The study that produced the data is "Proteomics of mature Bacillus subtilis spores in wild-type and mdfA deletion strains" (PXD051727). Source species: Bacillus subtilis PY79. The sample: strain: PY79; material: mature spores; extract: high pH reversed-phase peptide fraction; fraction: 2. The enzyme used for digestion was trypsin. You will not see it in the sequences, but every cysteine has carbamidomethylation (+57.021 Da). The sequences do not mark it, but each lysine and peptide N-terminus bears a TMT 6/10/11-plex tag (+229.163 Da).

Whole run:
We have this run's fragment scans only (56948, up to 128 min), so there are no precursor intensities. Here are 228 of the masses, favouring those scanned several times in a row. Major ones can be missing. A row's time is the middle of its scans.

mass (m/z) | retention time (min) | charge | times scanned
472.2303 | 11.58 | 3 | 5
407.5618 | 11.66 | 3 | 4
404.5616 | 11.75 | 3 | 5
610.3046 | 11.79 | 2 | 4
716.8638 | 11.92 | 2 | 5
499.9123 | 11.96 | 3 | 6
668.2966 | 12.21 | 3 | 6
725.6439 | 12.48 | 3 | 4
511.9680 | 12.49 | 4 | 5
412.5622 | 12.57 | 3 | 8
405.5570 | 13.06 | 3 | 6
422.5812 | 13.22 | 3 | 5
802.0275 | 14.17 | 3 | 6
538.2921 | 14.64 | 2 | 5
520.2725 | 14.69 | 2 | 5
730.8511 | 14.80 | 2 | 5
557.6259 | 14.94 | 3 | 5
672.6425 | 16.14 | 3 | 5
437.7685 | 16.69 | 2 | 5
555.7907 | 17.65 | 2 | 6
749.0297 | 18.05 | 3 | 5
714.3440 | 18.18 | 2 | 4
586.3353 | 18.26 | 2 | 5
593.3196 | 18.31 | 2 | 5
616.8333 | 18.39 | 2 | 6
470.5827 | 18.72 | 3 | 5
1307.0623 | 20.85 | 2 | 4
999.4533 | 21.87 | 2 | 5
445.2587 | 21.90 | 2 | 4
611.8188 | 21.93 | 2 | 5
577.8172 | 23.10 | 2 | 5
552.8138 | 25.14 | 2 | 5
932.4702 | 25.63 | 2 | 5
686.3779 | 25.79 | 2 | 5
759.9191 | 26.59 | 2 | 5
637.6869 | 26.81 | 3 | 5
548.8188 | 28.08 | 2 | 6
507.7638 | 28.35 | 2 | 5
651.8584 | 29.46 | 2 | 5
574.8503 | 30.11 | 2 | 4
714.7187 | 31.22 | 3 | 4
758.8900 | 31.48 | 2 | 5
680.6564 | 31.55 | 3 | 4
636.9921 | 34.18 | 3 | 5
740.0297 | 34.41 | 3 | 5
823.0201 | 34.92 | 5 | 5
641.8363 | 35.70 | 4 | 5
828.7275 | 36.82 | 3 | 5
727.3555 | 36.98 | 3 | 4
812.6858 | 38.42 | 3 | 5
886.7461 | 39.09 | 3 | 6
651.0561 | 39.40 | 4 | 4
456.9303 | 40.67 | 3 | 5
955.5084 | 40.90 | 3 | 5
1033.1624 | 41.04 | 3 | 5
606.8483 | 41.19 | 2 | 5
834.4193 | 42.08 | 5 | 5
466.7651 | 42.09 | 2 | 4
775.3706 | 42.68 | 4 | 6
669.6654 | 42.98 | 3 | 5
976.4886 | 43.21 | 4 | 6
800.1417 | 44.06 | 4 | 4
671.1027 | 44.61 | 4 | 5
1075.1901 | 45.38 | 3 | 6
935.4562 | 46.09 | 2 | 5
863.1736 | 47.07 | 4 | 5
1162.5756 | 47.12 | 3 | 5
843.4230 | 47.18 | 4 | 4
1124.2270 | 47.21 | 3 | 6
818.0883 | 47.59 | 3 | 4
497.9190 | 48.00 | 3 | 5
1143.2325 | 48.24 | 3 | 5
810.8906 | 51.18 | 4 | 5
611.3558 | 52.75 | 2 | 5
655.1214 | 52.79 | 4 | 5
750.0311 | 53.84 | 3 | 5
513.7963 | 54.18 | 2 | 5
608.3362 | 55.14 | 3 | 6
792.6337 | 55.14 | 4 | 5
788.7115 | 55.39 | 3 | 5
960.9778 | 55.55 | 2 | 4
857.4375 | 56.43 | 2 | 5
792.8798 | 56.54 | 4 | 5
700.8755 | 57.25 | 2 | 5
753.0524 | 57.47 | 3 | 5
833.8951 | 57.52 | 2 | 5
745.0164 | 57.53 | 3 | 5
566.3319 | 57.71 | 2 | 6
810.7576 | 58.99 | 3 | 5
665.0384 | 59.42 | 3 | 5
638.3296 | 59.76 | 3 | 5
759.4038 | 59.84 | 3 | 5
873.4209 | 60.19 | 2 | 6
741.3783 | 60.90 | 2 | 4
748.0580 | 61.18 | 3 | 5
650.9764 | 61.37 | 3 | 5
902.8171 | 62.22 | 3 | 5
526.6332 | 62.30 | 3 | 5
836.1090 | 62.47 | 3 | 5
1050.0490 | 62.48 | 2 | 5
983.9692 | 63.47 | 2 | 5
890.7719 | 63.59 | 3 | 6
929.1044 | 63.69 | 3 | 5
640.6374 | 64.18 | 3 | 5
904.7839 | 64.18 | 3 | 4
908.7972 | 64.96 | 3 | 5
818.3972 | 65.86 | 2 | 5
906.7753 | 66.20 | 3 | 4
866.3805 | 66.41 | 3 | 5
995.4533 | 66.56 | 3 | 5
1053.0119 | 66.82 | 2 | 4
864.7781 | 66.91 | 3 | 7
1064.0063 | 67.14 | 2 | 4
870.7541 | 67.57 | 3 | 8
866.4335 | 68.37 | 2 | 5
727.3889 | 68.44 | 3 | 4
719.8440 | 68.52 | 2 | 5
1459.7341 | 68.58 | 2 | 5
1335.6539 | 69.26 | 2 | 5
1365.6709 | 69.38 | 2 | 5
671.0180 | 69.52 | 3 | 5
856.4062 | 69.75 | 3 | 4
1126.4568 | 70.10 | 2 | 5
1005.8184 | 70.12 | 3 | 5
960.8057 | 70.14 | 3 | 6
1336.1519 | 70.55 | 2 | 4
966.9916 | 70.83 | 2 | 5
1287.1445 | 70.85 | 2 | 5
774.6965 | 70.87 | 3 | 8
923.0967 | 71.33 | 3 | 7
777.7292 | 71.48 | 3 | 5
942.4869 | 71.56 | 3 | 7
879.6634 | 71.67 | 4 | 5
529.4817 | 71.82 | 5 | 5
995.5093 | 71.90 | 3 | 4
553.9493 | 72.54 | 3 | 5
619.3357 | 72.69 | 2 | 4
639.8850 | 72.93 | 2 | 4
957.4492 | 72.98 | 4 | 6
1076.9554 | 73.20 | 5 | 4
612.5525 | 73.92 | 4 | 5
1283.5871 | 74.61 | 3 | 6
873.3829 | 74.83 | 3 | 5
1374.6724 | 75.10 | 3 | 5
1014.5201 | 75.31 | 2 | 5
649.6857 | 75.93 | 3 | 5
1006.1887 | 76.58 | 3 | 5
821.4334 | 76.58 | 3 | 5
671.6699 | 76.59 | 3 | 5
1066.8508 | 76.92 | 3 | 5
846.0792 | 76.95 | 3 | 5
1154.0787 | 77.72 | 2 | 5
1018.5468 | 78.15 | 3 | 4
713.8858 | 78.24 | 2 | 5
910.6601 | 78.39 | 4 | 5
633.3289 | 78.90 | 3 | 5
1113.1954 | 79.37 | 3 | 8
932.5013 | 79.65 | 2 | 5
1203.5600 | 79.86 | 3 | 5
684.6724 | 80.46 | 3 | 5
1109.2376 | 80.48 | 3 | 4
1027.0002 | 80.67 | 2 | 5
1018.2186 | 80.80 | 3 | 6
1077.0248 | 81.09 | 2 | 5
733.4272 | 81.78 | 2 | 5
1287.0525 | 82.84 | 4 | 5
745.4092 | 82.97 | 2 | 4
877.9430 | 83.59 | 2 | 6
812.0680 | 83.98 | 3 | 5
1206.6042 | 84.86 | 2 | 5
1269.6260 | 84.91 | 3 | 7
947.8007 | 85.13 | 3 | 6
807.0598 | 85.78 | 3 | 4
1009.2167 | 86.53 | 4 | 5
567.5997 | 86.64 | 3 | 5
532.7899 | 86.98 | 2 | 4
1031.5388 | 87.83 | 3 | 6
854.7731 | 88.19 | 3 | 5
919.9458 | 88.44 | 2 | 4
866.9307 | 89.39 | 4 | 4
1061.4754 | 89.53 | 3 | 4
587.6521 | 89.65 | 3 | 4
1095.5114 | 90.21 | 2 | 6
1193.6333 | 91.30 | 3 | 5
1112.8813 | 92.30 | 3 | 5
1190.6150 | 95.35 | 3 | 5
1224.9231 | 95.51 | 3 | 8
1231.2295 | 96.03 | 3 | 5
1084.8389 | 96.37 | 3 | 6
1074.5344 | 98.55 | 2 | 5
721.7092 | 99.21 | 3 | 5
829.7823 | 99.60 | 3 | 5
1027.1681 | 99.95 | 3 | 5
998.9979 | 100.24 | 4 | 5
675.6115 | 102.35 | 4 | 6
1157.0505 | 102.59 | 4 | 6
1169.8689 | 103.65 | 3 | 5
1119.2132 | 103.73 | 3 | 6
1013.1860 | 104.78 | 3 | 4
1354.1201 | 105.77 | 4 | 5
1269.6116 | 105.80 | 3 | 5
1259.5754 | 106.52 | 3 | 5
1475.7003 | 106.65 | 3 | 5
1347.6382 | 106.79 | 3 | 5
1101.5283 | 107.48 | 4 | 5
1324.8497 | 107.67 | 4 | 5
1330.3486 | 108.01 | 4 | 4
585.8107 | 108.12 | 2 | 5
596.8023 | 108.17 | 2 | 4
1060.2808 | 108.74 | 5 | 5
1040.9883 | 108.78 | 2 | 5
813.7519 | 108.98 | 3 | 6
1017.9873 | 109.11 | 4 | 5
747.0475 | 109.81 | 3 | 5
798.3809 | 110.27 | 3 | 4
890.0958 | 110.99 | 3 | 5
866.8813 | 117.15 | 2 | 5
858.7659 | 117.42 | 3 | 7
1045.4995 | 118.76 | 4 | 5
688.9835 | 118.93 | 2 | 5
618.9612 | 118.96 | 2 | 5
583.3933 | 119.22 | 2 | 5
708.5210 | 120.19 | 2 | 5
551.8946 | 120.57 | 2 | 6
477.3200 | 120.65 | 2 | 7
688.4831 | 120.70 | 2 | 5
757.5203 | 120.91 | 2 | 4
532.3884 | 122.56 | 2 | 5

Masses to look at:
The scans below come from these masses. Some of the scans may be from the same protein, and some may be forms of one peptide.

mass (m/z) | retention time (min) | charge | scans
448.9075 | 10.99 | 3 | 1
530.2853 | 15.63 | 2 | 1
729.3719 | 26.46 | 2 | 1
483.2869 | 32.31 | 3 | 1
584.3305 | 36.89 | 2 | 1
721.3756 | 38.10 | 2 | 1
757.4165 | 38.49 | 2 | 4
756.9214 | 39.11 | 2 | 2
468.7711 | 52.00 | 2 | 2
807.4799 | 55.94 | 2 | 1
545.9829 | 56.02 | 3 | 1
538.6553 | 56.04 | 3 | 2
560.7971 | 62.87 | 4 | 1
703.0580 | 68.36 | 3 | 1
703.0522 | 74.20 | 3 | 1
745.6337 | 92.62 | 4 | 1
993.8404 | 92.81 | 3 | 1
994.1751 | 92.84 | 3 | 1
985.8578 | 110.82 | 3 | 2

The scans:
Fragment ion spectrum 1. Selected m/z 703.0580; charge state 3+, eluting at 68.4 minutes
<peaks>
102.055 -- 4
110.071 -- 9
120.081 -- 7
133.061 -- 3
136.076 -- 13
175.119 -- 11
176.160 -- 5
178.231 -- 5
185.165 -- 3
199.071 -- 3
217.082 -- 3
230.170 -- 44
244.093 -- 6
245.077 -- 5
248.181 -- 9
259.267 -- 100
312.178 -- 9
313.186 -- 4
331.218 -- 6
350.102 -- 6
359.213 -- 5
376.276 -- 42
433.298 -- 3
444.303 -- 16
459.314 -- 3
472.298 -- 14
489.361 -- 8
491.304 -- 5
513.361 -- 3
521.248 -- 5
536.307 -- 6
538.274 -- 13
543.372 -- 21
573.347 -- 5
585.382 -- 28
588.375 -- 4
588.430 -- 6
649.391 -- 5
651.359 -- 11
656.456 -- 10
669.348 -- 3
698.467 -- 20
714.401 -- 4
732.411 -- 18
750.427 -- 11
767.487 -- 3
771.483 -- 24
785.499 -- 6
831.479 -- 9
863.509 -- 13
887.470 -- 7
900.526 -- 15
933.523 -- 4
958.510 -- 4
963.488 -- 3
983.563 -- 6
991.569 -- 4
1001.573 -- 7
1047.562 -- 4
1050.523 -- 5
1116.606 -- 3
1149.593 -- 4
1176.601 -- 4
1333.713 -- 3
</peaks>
Ion assignments: 175.119 is y1; 312.178 is y2; 538.274 is y4; 651.359 is y5; 750.427 is y6; 863.509 is y7; 991.569 is y8; 331.218 is b1; 444.303 is b2; 543.372 is b3; 656.456 is b4; 771.483 is b5; 900.526 is b6; 1001.573 is b7; 1116.606 is b8; 521.248 is y4-NH3; 732.411 is y6-H2O; 983.563 is b7-H2O; 958.510 is b15-NH3^2; 102.055 is E immonium; 110.071 is H immonium; 230.170 is intact tag
Potential peptides:
1) TIVLDETDQLVLPEHR (0.99)
Source protein: Probable ATP-dependent RNA helicase YfmL (yfmL, O34750)

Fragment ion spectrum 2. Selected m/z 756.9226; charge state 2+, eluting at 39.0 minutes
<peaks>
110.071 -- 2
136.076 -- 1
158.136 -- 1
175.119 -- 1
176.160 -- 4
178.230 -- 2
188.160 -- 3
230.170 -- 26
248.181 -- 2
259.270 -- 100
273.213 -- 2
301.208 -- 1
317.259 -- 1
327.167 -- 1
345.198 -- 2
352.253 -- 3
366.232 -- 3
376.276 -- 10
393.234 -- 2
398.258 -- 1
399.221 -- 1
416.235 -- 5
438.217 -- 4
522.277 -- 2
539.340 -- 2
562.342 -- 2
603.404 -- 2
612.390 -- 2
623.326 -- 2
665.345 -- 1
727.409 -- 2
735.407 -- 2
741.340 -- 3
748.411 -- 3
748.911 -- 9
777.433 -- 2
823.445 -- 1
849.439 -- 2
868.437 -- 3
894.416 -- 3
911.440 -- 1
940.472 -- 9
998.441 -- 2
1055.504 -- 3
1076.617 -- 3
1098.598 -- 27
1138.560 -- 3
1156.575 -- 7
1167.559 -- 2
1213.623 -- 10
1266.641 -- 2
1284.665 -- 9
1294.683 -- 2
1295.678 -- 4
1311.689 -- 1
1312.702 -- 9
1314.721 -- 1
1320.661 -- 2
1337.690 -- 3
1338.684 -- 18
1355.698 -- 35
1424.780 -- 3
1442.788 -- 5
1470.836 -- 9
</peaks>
Ion assignments: 376.276 is y1; 562.342 is y3; 777.433 is y5; 393.234 is b1; 522.277 is b2; 623.326 is b3; 823.445 is b5; 748.411 is precursor-NH3^2; 136.076 is Y immonium; 230.170 is intact tag
Potential peptides:
1) YETLSQGEK (0.80)
Source protein: Uncharacterized ABC transporter ATP-binding protein YlmA (ylmA, O31723), if the peptide is right

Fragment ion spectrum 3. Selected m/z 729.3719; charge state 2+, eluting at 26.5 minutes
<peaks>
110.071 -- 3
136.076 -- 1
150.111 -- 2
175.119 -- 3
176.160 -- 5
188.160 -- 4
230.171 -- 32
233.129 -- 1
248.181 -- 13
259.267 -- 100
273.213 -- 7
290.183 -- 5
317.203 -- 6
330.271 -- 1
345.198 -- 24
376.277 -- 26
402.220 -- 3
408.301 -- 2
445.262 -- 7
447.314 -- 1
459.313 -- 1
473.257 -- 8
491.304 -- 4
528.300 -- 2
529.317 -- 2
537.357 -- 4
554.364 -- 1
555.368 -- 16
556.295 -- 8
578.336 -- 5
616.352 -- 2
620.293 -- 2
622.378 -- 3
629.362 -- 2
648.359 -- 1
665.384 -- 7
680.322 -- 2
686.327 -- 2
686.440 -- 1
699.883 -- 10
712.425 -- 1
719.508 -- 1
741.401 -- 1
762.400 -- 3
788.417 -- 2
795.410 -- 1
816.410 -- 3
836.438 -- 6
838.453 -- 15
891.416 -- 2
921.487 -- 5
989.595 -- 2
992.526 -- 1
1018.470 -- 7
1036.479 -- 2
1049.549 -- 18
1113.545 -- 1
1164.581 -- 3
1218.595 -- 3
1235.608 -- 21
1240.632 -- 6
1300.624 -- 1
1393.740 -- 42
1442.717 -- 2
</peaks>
Ion assignments: 376.277 is y1; 491.304 is y2; 578.336 is y3; 741.401 is y4; 838.453 is y5; 1113.545 is y8; 345.198 is b1; 402.220 is b2; 473.257 is b3; 620.293 is b4; 921.487 is y6-CH4SO; 992.526 is y7-CH4SO; 1049.549 is y8-CH4SO; 556.295 is b4-CH4SO; 816.410 is b6-CH4SO; 1018.470 is b8-CH4SO; 317.203 is a1; 445.262 is a3; 136.076 is Y immonium; 230.171 is intact tag
Potential peptides:
1) N[+0.9840]GAM[+15.9949]PYSDK (0.99)
Source protein: Uncharacterized protein YitL (yitL, O06747)

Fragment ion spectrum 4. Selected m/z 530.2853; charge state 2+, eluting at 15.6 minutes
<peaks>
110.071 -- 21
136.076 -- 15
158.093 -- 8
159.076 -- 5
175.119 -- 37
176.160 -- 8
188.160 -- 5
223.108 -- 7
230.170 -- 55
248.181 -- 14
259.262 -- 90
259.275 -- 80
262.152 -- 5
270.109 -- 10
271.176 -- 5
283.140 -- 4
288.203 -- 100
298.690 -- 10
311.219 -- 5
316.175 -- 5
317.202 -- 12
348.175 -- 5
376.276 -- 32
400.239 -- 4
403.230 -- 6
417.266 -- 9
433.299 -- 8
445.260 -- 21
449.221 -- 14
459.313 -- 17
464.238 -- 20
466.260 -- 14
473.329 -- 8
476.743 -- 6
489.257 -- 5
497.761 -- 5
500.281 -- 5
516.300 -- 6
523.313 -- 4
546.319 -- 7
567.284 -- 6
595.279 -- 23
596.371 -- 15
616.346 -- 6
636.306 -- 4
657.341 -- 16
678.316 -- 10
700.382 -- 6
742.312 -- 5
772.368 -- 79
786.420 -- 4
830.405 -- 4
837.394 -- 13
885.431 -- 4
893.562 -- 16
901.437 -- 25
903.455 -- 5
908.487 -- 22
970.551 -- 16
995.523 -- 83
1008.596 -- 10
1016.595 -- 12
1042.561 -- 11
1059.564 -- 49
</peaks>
Ion assignments: 175.119 is y1; 288.203 is y2; 403.230 is y3; 317.202 is b1; 445.260 is b2; 657.341 is b4; 772.368 is b5; 158.093 is y1-NH3; 271.176 is y2-NH3; 417.266 is a2; 1059.564 is precursor; 230.170 is intact tag
Potential peptides:
1) SQPDDIR (0.95)
Source protein: Uncharacterized protein YitL (yitL, O06747)

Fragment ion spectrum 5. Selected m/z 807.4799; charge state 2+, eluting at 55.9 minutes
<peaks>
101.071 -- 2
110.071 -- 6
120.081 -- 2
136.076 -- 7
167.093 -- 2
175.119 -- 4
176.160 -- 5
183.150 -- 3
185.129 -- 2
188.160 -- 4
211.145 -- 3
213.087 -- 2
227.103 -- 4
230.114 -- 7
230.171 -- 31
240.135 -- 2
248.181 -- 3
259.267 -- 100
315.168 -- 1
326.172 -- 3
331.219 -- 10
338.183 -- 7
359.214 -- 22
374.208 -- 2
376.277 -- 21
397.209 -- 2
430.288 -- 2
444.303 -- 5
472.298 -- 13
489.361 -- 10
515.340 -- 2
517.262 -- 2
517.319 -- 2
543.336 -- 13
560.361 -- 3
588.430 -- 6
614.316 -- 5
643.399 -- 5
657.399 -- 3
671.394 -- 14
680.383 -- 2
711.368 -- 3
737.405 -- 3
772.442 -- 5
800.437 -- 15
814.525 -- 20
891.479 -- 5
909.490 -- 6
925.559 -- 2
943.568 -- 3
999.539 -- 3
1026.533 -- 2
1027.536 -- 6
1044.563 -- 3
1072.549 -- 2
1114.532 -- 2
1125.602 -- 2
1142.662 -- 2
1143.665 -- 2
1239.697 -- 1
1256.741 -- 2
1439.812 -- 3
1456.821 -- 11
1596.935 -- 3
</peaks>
Ion assignments: 376.277 is y1; 489.361 is y2; 588.430 is y3; 814.525 is y5; 943.568 is y6; 1142.662 is y8; 359.214 is b1; 472.298 is b2; 543.336 is b3; 671.394 is b4; 800.437 is b5; 1026.533 is b7; 1125.602 is b8; 925.559 is y6-H2O; 331.219 is a1; 444.303 is a2; 515.340 is a3; 643.399 is a4; 772.442 is a5; 326.172 is internal-PEV; 101.071 is Q immonium; 230.171 is intact tag; 1143.665 is y8 isotope
Potential peptides:
1) ELAQEPEVLK (0.99)
Source protein: Probable ATP-dependent RNA helicase YfmL (yfmL, O34750)

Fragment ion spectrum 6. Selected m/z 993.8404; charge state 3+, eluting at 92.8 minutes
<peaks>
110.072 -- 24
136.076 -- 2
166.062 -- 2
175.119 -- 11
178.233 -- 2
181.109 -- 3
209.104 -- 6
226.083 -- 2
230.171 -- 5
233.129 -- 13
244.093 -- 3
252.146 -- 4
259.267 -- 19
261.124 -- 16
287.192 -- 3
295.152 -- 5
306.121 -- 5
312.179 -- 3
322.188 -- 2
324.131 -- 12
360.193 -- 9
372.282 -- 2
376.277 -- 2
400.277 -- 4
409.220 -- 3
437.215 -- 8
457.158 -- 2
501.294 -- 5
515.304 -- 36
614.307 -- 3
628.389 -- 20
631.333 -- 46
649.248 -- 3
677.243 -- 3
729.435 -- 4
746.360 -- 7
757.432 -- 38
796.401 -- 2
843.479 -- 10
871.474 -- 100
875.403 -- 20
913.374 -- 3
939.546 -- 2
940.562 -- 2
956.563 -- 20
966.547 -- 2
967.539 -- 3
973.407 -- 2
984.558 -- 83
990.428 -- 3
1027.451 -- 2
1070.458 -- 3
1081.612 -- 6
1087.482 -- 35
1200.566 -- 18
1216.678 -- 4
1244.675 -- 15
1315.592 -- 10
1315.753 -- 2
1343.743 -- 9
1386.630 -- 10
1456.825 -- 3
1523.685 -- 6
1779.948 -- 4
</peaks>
Ion assignments: 175.119 is y1; 312.179 is y2; 631.333 is y5; 746.360 is y6; 875.403 is y7; 990.428 is y8; 1087.482 is y9; 1200.566 is y10; 1315.592 is y11; 1386.630 is y12; 1523.685 is y13; 287.192 is b1; 400.277 is b2; 515.304 is b3; 628.389 is b4; 757.432 is b5; 871.474 is b6; 984.558 is b7; 1081.612 is b8; 1244.675 is b9; 1343.743 is b10; 1456.825 is b11; 1779.948 is b14; 295.152 is y2-NH3; 614.307 is y5-NH3; 973.407 is y8-NH3; 1070.458 is y9-NH3; 966.547 is b7-H2O; 967.539 is b7-NH3; 372.282 is a2; 729.435 is a5; 843.479 is a6; 956.563 is a7; 1216.678 is a9; 1315.753 is a10; 181.109 is internal-HA-CO; 209.104 is internal-HA; 226.083 is internal-EN-H2O; 233.129 is internal-PY-CO; 244.093 is internal-EN; 261.124 is internal-PY; 322.188 is internal-IHA; 324.131 is internal-HAD; 360.193 is internal-PYV; 437.215 is internal-IHAD; 457.158 is internal-PDED; 677.243 is internal-PDEDGY; 110.072 is H immonium; 136.076 is Y immonium; 230.171 is intact tag
Potential peptides:
1) GLDIENLPYVIHADIPDEDGYVHR (0.99)
Source protein: Probable ATP-dependent RNA helicase YfmL (yfmL, O34750)

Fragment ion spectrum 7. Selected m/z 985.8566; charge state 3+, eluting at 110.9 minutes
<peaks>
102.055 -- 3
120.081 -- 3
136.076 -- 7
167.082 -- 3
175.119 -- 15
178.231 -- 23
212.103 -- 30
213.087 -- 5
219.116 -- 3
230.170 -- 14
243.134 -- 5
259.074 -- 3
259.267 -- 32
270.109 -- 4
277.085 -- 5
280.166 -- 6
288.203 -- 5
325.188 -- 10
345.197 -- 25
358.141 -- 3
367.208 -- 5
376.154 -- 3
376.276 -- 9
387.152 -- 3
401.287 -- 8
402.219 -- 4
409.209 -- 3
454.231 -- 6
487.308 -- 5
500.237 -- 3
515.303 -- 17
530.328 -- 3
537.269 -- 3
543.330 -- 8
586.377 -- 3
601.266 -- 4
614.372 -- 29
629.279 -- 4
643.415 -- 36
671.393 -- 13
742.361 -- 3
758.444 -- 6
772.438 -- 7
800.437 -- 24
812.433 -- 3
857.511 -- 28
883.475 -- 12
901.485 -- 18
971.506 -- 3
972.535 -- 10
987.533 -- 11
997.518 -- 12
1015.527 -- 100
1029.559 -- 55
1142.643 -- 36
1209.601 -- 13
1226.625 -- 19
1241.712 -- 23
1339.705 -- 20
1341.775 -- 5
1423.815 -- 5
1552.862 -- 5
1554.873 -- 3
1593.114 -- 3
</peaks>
Ion assignments: 175.119 is y1; 288.203 is y2; 401.287 is y3; 530.328 is y4; 643.415 is y5; 758.444 is y6; 857.511 is y7; 972.535 is y8; 1029.559 is y9; 1142.643 is y10; 1241.712 is y11; 345.197 is b1; 402.219 is b2; 515.303 is b3; 614.372 is b4; 671.393 is b5; 800.437 is b6; 901.485 is b7; 1015.527 is b8; 1226.625 is b10; 1339.705 is b11; 1423.815 is y13-CH4SO; 1552.862 is y14-CH4SO; 883.475 is b7-H2O; 997.518 is b8-H2O; 1209.601 is b10-NH3; 487.308 is a3; 586.377 is a4; 772.438 is a6; 987.533 is a8; 212.103 is internal-NP; 243.134 is internal-IE; 259.074 is internal-EM[+15.9949]-H2O; 277.085 is internal-EM[+15.9949]; 325.188 is internal-PNI; 358.141 is internal-EM[+15.9949]V-H2O; 376.154 is internal-EM[+15.9949]V; 387.152 is internal-GDVD; 454.231 is internal-PNIE; 601.266 is internal-PNIEM[+15.9949]; 102.055 is E immonium; 230.170 is intact tag
Potential peptides:
1) DGIVGETNPNIEM[+15.9949]VVIGDVDLEILR (0.99)
Source protein: Probable hydrolase YhcX (yhcX, P54608)

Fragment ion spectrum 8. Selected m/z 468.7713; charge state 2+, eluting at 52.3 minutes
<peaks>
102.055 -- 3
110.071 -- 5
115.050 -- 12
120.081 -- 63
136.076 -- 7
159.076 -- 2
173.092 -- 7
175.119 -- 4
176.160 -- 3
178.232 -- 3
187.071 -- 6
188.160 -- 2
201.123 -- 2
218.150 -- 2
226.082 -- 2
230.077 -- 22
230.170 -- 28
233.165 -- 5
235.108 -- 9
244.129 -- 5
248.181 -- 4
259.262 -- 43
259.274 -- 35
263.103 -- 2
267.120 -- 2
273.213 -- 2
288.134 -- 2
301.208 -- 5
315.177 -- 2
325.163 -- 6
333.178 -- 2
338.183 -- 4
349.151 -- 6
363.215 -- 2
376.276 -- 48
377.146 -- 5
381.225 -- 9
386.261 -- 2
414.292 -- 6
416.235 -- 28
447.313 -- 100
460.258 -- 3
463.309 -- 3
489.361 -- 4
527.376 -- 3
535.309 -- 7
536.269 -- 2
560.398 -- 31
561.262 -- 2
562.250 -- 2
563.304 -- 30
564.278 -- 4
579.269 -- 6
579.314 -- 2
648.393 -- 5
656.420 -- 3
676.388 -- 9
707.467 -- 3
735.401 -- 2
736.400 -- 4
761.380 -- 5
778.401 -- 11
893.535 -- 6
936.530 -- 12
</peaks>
Ion assignments: no assignments
Potential peptides: none found

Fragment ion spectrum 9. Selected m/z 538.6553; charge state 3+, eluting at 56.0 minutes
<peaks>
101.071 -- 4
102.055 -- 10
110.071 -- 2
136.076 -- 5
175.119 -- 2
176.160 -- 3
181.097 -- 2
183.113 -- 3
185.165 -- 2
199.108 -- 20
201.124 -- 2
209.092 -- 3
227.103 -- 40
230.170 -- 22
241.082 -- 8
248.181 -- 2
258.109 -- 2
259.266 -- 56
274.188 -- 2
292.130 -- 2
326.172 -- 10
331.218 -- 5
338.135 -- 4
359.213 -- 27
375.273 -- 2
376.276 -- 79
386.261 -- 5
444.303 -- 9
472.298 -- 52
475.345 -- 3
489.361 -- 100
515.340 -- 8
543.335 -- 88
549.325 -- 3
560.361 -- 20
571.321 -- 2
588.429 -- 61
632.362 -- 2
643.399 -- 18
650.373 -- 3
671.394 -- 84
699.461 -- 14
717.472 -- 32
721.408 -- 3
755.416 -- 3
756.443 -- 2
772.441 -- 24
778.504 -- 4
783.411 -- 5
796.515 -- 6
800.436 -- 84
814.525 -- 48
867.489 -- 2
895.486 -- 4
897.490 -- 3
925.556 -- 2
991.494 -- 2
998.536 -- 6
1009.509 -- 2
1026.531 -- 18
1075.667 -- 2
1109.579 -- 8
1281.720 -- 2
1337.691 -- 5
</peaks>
Same neutral mass as scan 5, at another charge and at about the same time. The peaks in common include that scan's b3, b4, b5, b7, y1, y2, y3 and y5.
Ion assignments: 376.276 is y1; 489.361 is y2; 588.429 is y3; 717.472 is y4; 814.525 is y5; 359.213 is b1; 472.298 is b2; 543.335 is b3; 671.394 is b4; 800.436 is b5; 897.490 is b6; 1026.531 is b7; 699.461 is y4-H2O; 796.515 is y5-H2O; 925.556 is y6-H2O; 783.411 is b5-NH3; 1009.509 is b7-NH3; 331.218 is a1; 444.303 is a2; 515.340 is a3; 643.399 is a4; 772.441 is a5; 998.536 is a7; 199.108 is internal-EP-CO; 209.092 is internal-EP-H2O; 227.103 is internal-EP; 258.109 is internal-QE; 326.172 is internal-PEV; 101.071 is Q immonium; 102.055 is E immonium; 230.170 is intact tag
Potential peptides:
1) ELAQEPEVLK (0.99)
Source protein: Probable ATP-dependent RNA helicase YfmL (yfmL, O34750)

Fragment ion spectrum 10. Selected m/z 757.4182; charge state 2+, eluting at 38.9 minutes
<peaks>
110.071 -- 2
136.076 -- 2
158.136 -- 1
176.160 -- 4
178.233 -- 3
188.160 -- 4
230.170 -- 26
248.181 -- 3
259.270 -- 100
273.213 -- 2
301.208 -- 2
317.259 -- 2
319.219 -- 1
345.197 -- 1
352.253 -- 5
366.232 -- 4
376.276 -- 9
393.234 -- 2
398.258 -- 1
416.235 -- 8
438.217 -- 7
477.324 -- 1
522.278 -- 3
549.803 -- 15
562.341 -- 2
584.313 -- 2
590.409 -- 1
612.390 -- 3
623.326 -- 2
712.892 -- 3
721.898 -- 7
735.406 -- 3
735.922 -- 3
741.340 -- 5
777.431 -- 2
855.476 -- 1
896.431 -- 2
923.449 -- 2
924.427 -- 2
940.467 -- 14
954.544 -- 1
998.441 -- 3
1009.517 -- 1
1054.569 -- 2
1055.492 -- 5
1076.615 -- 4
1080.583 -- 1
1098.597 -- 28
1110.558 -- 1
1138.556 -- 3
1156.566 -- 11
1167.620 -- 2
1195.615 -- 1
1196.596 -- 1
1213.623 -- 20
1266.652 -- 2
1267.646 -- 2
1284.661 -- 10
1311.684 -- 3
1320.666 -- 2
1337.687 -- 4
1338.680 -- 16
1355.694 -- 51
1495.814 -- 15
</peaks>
Ion assignments: 376.276 is y1; 562.341 is y3; 777.431 is y5; 393.234 is b1; 522.278 is b2; 623.326 is b3; 136.076 is Y immonium; 230.170 is intact tag
Potential peptides:
1) YETLSQGEK selected as M+1 (0.65)
Source protein: Uncharacterized ABC transporter ATP-binding protein YlmA (ylmA, O31723), if the peptide is right

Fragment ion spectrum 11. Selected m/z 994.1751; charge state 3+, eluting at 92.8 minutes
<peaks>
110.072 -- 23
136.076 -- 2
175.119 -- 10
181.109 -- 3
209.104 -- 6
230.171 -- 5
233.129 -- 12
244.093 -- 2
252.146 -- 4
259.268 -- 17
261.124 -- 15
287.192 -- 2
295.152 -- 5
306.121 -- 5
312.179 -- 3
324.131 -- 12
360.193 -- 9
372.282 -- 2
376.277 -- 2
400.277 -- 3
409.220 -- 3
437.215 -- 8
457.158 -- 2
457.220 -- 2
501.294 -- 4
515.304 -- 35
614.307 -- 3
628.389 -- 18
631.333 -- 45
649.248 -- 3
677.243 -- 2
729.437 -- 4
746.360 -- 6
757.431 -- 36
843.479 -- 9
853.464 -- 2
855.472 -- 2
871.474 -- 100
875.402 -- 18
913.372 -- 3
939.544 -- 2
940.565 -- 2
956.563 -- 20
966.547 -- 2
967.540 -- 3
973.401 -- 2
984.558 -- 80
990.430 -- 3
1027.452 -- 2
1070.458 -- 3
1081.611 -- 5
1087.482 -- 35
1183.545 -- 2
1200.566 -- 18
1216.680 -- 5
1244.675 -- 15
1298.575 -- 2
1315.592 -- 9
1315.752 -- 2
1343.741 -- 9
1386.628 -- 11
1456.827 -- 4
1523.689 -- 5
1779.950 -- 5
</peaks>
Ion assignments: 175.119 is y1; 312.179 is y2; 631.333 is y5; 746.360 is y6; 875.402 is y7; 990.430 is y8; 1087.482 is y9; 1200.566 is y10; 1315.592 is y11; 1386.628 is y12; 1523.689 is y13; 287.192 is b1; 400.277 is b2; 515.304 is b3; 628.389 is b4; 757.431 is b5; 871.474 is b6; 984.558 is b7; 1081.611 is b8; 1244.675 is b9; 1343.741 is b10; 1456.827 is b11; 1779.950 is b14; 295.152 is y2-NH3; 614.307 is y5-NH3; 973.401 is y8-NH3; 1070.458 is y9-NH3; 1183.545 is y10-NH3; 1298.575 is y11-NH3; 853.464 is b6-H2O; 966.547 is b7-H2O; 967.540 is b7-NH3; 372.282 is a2; 729.437 is a5; 843.479 is a6; 956.563 is a7; 1216.680 is a9; 1315.752 is a10; 181.109 is internal-HA-CO; 209.104 is internal-HA; 233.129 is internal-PY-CO; 244.093 is internal-EN; 261.124 is internal-PY; 324.131 is internal-HAD; 360.193 is internal-PYV; 437.215 is internal-IHAD; 457.158 is internal-PDED; 457.220 is internal-GYVH; 677.243 is internal-PDEDGY; 110.072 is H immonium; 136.076 is Y immonium; 230.171 is intact tag
Potential peptides:
1) GLDIENLPYVIHADIPDEDGYVHR selected as M+1 (0.99)
Source protein: Probable ATP-dependent RNA helicase YfmL (yfmL, O34750)

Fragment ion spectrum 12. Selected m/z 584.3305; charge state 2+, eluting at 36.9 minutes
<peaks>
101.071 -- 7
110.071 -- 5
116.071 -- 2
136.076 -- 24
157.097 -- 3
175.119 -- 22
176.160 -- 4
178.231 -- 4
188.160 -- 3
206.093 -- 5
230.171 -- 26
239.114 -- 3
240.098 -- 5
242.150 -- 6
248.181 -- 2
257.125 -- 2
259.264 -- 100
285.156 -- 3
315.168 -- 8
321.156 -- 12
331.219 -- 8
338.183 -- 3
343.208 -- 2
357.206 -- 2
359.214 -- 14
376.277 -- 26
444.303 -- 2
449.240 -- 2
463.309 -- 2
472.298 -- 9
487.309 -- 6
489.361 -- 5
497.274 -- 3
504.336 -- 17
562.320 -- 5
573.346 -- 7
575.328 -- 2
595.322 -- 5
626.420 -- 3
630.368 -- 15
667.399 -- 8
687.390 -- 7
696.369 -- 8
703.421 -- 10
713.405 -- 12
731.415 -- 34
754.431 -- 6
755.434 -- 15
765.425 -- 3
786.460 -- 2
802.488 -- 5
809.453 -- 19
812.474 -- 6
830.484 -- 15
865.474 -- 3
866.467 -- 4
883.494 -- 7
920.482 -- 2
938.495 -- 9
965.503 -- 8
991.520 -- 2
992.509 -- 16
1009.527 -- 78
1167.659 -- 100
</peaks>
Ion assignments: 175.119 is y1; 338.183 is y2; 595.322 is y5; 696.369 is y6; 809.453 is y7; 359.214 is b1; 472.298 is b2; 573.346 is b3; 630.368 is b4; 731.415 is b5; 830.484 is b6; 321.156 is y2-NH3; 713.405 is b5-H2O; 812.474 is b6-H2O; 331.219 is a1; 444.303 is a2; 703.421 is a5; 802.488 is a6; 575.328 is precursor-H2O^2; 1167.659 is precursor; 136.076 is Y immonium; 230.171 is intact tag
Potential peptides:
1) ELTGTVYR (0.99)
Source protein: Uncharacterized protein YitL (yitL, O06747)

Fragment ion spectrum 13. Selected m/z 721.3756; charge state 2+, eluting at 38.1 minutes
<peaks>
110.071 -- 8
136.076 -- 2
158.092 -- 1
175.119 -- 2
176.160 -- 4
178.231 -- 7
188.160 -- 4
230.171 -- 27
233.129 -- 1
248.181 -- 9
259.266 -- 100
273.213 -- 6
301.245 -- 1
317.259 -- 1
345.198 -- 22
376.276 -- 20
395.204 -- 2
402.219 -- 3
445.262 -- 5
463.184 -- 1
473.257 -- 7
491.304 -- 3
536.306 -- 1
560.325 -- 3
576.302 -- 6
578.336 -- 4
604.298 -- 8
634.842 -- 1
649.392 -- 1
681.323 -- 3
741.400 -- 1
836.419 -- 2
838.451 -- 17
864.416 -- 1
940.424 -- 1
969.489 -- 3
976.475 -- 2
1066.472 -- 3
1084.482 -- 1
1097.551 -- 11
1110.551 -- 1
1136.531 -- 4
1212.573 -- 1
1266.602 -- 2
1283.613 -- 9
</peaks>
Against scan 3, the neutral mass is about 15.99 Da lighter. Shared peaks include scan 3's b1, b2, b3, y1, y2, y3, y4 and y5. Moved by the same mass: scan 3's b4 to 604.298, y8 to 1097.551.
Ion assignments: 376.276 is y1; 491.304 is y2; 578.336 is y3; 741.400 is y4; 838.451 is y5; 969.489 is y6; 1097.551 is y8; 345.198 is b1; 402.219 is b2; 473.257 is b3; 604.298 is b4; 864.416 is b6; 1066.472 is b8; 560.325 is y3-H2O; 445.262 is a3; 576.302 is a4; 836.419 is a6; 463.184 is internal-PYSD; 136.076 is Y immonium; 230.171 is intact tag
Potential peptides:
1) N[+0.9840]GAMPYSDK (0.99)
Source protein: Uncharacterized protein YitL (yitL, O06747)

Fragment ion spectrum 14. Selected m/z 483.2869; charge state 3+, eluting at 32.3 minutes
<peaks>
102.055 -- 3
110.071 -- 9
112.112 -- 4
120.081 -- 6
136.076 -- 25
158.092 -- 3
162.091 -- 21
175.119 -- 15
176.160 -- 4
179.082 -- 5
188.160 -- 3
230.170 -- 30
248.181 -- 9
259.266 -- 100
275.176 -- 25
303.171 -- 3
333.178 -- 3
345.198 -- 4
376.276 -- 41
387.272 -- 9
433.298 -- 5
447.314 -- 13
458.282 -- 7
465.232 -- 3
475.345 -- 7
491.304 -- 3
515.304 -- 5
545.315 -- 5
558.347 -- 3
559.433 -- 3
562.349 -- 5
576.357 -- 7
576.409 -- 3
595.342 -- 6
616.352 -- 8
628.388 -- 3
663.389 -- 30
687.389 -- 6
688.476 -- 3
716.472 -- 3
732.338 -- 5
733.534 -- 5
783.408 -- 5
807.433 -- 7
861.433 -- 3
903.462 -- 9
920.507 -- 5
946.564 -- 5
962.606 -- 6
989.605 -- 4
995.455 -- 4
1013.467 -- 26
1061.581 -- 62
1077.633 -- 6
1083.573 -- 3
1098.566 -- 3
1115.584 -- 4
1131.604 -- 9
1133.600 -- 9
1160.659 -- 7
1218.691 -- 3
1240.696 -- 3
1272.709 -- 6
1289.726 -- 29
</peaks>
Ion assignments: 175.119 is y1; 387.272 is y3; 861.433 is y7; 716.472 is b2; 946.564 is b4; 1061.581 is b5; 1160.659 is b6; 158.092 is y1-NH3; 559.433 is a1; 688.476 is a2; 102.055 is E immonium; 230.170 is intact tag
Potential peptides:
1) KETEDVLR (0.99)
Source protein: Probable ATP-dependent RNA helicase YfmL (yfmL, O34750)

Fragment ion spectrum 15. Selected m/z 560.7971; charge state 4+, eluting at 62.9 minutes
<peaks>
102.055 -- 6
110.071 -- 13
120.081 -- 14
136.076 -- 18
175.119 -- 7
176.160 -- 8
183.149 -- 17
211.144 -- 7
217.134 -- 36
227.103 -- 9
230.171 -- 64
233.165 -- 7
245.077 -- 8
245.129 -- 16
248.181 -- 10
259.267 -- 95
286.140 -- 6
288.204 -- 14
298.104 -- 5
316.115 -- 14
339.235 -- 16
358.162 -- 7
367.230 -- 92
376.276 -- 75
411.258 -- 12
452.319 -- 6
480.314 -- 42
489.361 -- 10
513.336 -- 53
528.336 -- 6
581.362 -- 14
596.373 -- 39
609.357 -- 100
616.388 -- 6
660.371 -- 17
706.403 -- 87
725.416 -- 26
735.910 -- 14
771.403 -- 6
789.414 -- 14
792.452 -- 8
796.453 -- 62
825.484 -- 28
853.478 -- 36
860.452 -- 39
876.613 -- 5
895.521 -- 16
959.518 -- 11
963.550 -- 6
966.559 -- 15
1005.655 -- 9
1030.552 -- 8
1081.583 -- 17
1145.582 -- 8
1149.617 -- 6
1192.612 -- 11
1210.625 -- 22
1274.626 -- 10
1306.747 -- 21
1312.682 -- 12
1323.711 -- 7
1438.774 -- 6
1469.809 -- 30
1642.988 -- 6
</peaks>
Ion assignments: 376.276 is y1; 513.336 is y2; 660.371 is y3; 789.414 is y4; 860.452 is y5; 959.518 is y6; 1030.552 is y7; 1145.582 is y8; 1274.626 is y9; 367.230 is b1; 480.314 is b2; 609.357 is b3; 706.403 is b4; 853.478 is b5; 966.559 is b6; 1210.625 is b8; 596.373 is y3-CH4SO; 725.416 is y4-CH4SO; 771.403 is y4-H2O; 796.453 is y5-CH4SO; 895.521 is y6-CH4SO; 1081.583 is y8-CH4SO; 1323.711 is y10-CH4SO; 1192.612 is b8-H2O; 339.235 is a1; 452.319 is a2; 581.362 is a3; 825.484 is a5; 217.134 is internal-PF-CO; 227.103 is internal-EP; 245.077 is internal-ED; 245.129 is internal-PF; 286.140 is internal-DAV; 298.104 is internal-EDA-H2O; 316.115 is internal-EDA; 358.162 is internal-IED; 102.055 is E immonium; 110.071 is H immonium; 120.081 is F immonium; 230.171 is intact tag
Potential peptides:
1) HIEPFIEDAVAEM[+15.9949]HK (0.90)
Source protein: Coproporphyrin III ferrochelatase (cpfC, P32396)

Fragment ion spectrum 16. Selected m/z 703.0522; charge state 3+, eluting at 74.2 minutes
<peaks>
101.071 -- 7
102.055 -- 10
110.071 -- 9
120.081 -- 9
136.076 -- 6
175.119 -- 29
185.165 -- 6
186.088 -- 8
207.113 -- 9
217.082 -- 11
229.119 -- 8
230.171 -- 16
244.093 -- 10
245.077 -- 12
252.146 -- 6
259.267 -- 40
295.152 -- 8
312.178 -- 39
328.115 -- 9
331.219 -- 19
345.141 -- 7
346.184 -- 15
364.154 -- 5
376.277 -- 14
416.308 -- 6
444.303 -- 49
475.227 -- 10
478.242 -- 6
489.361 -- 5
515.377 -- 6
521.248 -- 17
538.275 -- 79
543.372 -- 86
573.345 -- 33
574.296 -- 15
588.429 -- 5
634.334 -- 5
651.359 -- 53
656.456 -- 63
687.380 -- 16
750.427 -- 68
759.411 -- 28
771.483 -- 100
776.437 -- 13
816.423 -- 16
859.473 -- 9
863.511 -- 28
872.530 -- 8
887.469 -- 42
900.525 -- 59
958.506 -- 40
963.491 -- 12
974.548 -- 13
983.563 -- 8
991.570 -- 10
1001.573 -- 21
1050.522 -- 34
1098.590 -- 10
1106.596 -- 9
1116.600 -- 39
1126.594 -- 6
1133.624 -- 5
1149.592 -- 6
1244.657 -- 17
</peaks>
Same precursor as scan 1, but 6 min later. Shared peaks include scan 1's b8, y1, y2, y4, y5, y6, y7 and y8.
Ion assignments: 175.119 is y1; 312.178 is y2; 538.275 is y4; 651.359 is y5; 750.427 is y6; 863.511 is y7; 991.570 is y8; 1106.596 is y9; 331.219 is b1; 444.303 is b2; 543.372 is b3; 656.456 is b4; 771.483 is b5; 900.525 is b6; 1001.573 is b7; 1116.600 is b8; 1244.657 is b9; 295.152 is y2-NH3; 521.248 is y4-NH3; 634.334 is y5-NH3; 974.548 is y8-NH3; 983.563 is b7-H2O; 1098.590 is b8-H2O; 416.308 is a2; 515.377 is a3; 872.530 is a6; 217.082 is internal-TD; 229.119 is internal-LD; 244.093 is internal-DQ; 245.077 is internal-DE; 345.141 is internal-TDQ; 101.071 is Q immonium; 102.055 is E immonium; 110.071 is H immonium; 230.171 is intact tag
Potential peptides:
1) TIVLDETDQLVLPEHR (0.90)
Source protein: Probable ATP-dependent RNA helicase YfmL (yfmL, O34750)
Probable second peptide in the scan: TLEEGQAVSFEIVEGNR, charge 3, m/z 703.03; its peaks: 346.184 is y3; 475.227 is y4; 573.345 is b3; 574.296 is y5; 687.380 is y6; 759.411 is b5; 816.423 is y7; 887.469 is b6; 958.506 is b7; 963.491 is y8; 1050.522 is y9; 1149.592 is y10

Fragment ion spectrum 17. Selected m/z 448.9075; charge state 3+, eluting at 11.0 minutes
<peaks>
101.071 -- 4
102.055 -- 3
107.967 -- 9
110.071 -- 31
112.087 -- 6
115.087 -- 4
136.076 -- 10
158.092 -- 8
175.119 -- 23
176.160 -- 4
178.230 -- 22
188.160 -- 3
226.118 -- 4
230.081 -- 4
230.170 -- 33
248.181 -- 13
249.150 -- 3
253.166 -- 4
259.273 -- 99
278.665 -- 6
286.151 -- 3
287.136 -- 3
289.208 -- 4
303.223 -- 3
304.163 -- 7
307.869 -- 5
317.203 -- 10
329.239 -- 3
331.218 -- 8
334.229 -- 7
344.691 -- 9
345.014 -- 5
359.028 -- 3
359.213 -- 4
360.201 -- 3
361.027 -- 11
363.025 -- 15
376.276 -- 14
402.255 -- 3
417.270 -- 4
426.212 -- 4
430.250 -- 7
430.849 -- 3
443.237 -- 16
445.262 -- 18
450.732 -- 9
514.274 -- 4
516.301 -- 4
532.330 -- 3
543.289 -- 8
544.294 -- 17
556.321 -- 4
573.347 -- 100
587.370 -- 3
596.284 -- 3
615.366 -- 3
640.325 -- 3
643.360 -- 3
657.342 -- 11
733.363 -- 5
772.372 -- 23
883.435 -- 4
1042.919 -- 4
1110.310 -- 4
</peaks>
Compared with scan 4, this peptide measures about 285.14 Da heavier. The peaks in common include that scan's b1, b2, b4, b5 and y1. Shifted by that mass: that scan's y2 to 573.347 (y4 here).
Ion assignments: 175.119 is y1; 304.163 is y2; 573.347 is y4; 344.691 is y5^2; 450.732 is y7^2; 317.203 is b1; 445.262 is b2; 657.342 is b4; 772.372 is b5; 158.092 is y1-NH3; 286.151 is y2-H2O; 287.136 is y2-NH3; 556.321 is y4-NH3; 278.665 is y4-NH3^2; 883.435 is y7-NH3; 289.208 is a1; 417.270 is a2; 443.237 is precursor-NH3^3; 101.071 is Q immonium; 102.055 is E immonium; 112.087 is R-NH3 immonium; 230.170 is intact tag
Potential peptides:
1) SQPDDIRER (0.99)
Source protein: Uncharacterized protein YitL (yitL, O06747)

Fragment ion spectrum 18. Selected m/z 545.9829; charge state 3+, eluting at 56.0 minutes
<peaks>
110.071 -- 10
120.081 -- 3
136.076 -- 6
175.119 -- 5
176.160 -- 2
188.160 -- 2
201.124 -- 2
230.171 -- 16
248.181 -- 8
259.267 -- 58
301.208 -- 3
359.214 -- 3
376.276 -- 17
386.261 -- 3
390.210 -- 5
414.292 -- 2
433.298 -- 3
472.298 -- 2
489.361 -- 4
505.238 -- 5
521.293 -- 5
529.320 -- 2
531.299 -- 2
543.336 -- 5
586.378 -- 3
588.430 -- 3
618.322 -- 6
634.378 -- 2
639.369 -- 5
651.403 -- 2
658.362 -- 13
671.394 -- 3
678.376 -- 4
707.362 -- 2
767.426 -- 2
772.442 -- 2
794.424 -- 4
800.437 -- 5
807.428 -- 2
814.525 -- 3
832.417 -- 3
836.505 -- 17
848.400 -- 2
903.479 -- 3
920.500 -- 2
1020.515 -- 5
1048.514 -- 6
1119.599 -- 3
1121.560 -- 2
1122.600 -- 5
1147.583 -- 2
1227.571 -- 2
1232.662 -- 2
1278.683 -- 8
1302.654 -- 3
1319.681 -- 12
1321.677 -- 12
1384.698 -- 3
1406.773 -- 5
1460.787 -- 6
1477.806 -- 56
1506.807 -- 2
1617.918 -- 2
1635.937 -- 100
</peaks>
Ion assignments: 376.276 is y1; 489.361 is y2; 588.430 is y3; 836.505 is y5; 639.369 is y9^2; 359.214 is b1; 472.298 is b2; 543.336 is b3; 671.394 is b4; 800.437 is b5; 1048.514 is b7; 1147.583 is b8; 772.442 is a5; 1020.515 is a7; 1635.937 is precursor; 230.171 is intact tag
Potential peptides:
1) ELAQEPEVLK and a sodium ion in place of a proton (+21.982 Da), position not fixed by the fragments (0.40)
Source protein: Probable ATP-dependent RNA helicase YfmL (yfmL, O34750), if the peptide is right

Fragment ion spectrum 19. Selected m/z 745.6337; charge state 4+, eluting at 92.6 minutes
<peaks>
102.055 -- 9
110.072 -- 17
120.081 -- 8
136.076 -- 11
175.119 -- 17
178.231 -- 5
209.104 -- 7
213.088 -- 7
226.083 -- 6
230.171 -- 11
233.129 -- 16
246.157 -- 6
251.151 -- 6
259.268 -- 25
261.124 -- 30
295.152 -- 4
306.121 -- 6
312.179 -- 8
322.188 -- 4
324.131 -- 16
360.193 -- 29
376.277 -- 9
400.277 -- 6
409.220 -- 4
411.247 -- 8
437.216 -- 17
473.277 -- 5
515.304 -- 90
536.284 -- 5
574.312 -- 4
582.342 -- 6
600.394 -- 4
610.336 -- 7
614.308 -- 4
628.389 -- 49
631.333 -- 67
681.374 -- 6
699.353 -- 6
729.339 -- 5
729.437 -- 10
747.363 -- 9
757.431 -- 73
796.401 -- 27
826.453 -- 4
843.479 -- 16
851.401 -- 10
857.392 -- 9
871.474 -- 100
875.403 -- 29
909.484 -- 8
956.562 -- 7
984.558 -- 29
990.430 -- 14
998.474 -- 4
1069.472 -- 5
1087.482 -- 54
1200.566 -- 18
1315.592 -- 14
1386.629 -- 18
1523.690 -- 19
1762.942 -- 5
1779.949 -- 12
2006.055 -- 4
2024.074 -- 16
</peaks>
Same neutral mass as scan 6, at another charge and at about the same time. Shared peaks include that scan's y5, y7, y8, y9, y10, y11, y12 and y13.
Ion assignments: 175.119 is y1; 312.179 is y2; 411.247 is y3; 574.312 is y4; 631.333 is y5; 875.403 is y7; 990.430 is y8; 1087.482 is y9; 1200.566 is y10; 1315.592 is y11; 1386.629 is y12; 1523.690 is y13; 400.277 is b2; 515.304 is b3; 628.389 is b4; 757.431 is b5; 871.474 is b6; 984.558 is b7; 1779.949 is b14; 295.152 is y2-NH3; 614.308 is y5-NH3; 729.339 is y6-NH3; 857.392 is y7-H2O; 1069.472 is y9-H2O; 600.394 is a4; 729.437 is a5; 843.479 is a6; 956.562 is a7; 209.104 is internal-HA; 213.088 is internal-PD; 233.129 is internal-PY-CO; 251.151 is internal-IH; 261.124 is internal-PY; 322.188 is internal-IHA; 324.131 is internal-HAD; 360.193 is internal-PYV; 437.216 is internal-IHAD; 473.277 is internal-LPYV; 610.336 is internal-PYVIH; 681.374 is internal-PYVIHA; 102.055 is E immonium; 110.072 is H immonium; 136.076 is Y immonium; 230.171 is intact tag
Potential peptides:
1) GLDIENLPYVIHADIPDEDGYVHR (0.99)
Source protein: Probable ATP-dependent RNA helicase YfmL (yfmL, O34750)

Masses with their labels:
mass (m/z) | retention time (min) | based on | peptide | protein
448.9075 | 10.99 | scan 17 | SQPDDIRER | yitL
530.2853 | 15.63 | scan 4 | SQPDDIR | yitL
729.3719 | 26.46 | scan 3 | N[+0.9840]GAM[+15.9949]PYSDK | yitL
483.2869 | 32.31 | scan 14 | KETEDVLR | yfmL
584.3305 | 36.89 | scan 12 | ELTGTVYR | yitL
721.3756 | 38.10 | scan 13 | N[+0.9840]GAMPYSDK | yitL
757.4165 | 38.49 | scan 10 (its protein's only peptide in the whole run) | YETLSQGEK selected as M+1 (uncertain) | ylmA, if the peptide is right (rests on one peptide)
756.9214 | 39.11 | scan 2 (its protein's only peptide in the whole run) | YETLSQGEK (uncertain) | ylmA, if the peptide is right (rests on one peptide)
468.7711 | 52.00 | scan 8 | not assigned | -
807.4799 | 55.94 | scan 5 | ELAQEPEVLK | yfmL
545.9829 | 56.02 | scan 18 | ELAQEPEVLK with a sodium ion in place of a proton (+21.982 Da) (unlocalised) (only a guess) | yfmL, if the peptide is right
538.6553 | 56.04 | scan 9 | ELAQEPEVLK | yfmL
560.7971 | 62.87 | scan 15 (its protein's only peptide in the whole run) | HIEPFIEDAVAEM[+15.9949]HK | cpfC (rests on one peptide)
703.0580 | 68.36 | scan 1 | TIVLDETDQLVLPEHR | yfmL
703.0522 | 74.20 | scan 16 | TIVLDETDQLVLPEHR | yfmL
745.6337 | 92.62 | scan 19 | GLDIENLPYVIHADIPDEDGYVHR | yfmL
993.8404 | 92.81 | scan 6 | GLDIENLPYVIHADIPDEDGYVHR | yfmL
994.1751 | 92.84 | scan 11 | GLDIENLPYVIHADIPDEDGYVHR selected as M+1 | yfmL
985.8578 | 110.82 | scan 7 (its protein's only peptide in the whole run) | DGIVGETNPNIEM[+15.9949]VVIGDVDLEILR | yhcX (rests on one peptide)

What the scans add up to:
- Scans 1, 5, 6, 9, 11, 14, 16 and 19: 4 peptides of Probable ATP-dependent RNA helicase YfmL (yfmL, O34750). These scans cover residues 149-164, 189-206 and 304-327 of its 376 residues. Scan 18 may belong here too.
- Scans 3, 4, 12, 13 and 17: 4 peptides of Uncharacterized protein YitL (yitL, O06747). These scans cover residues 169-176 and 249-266 of its 298 residues.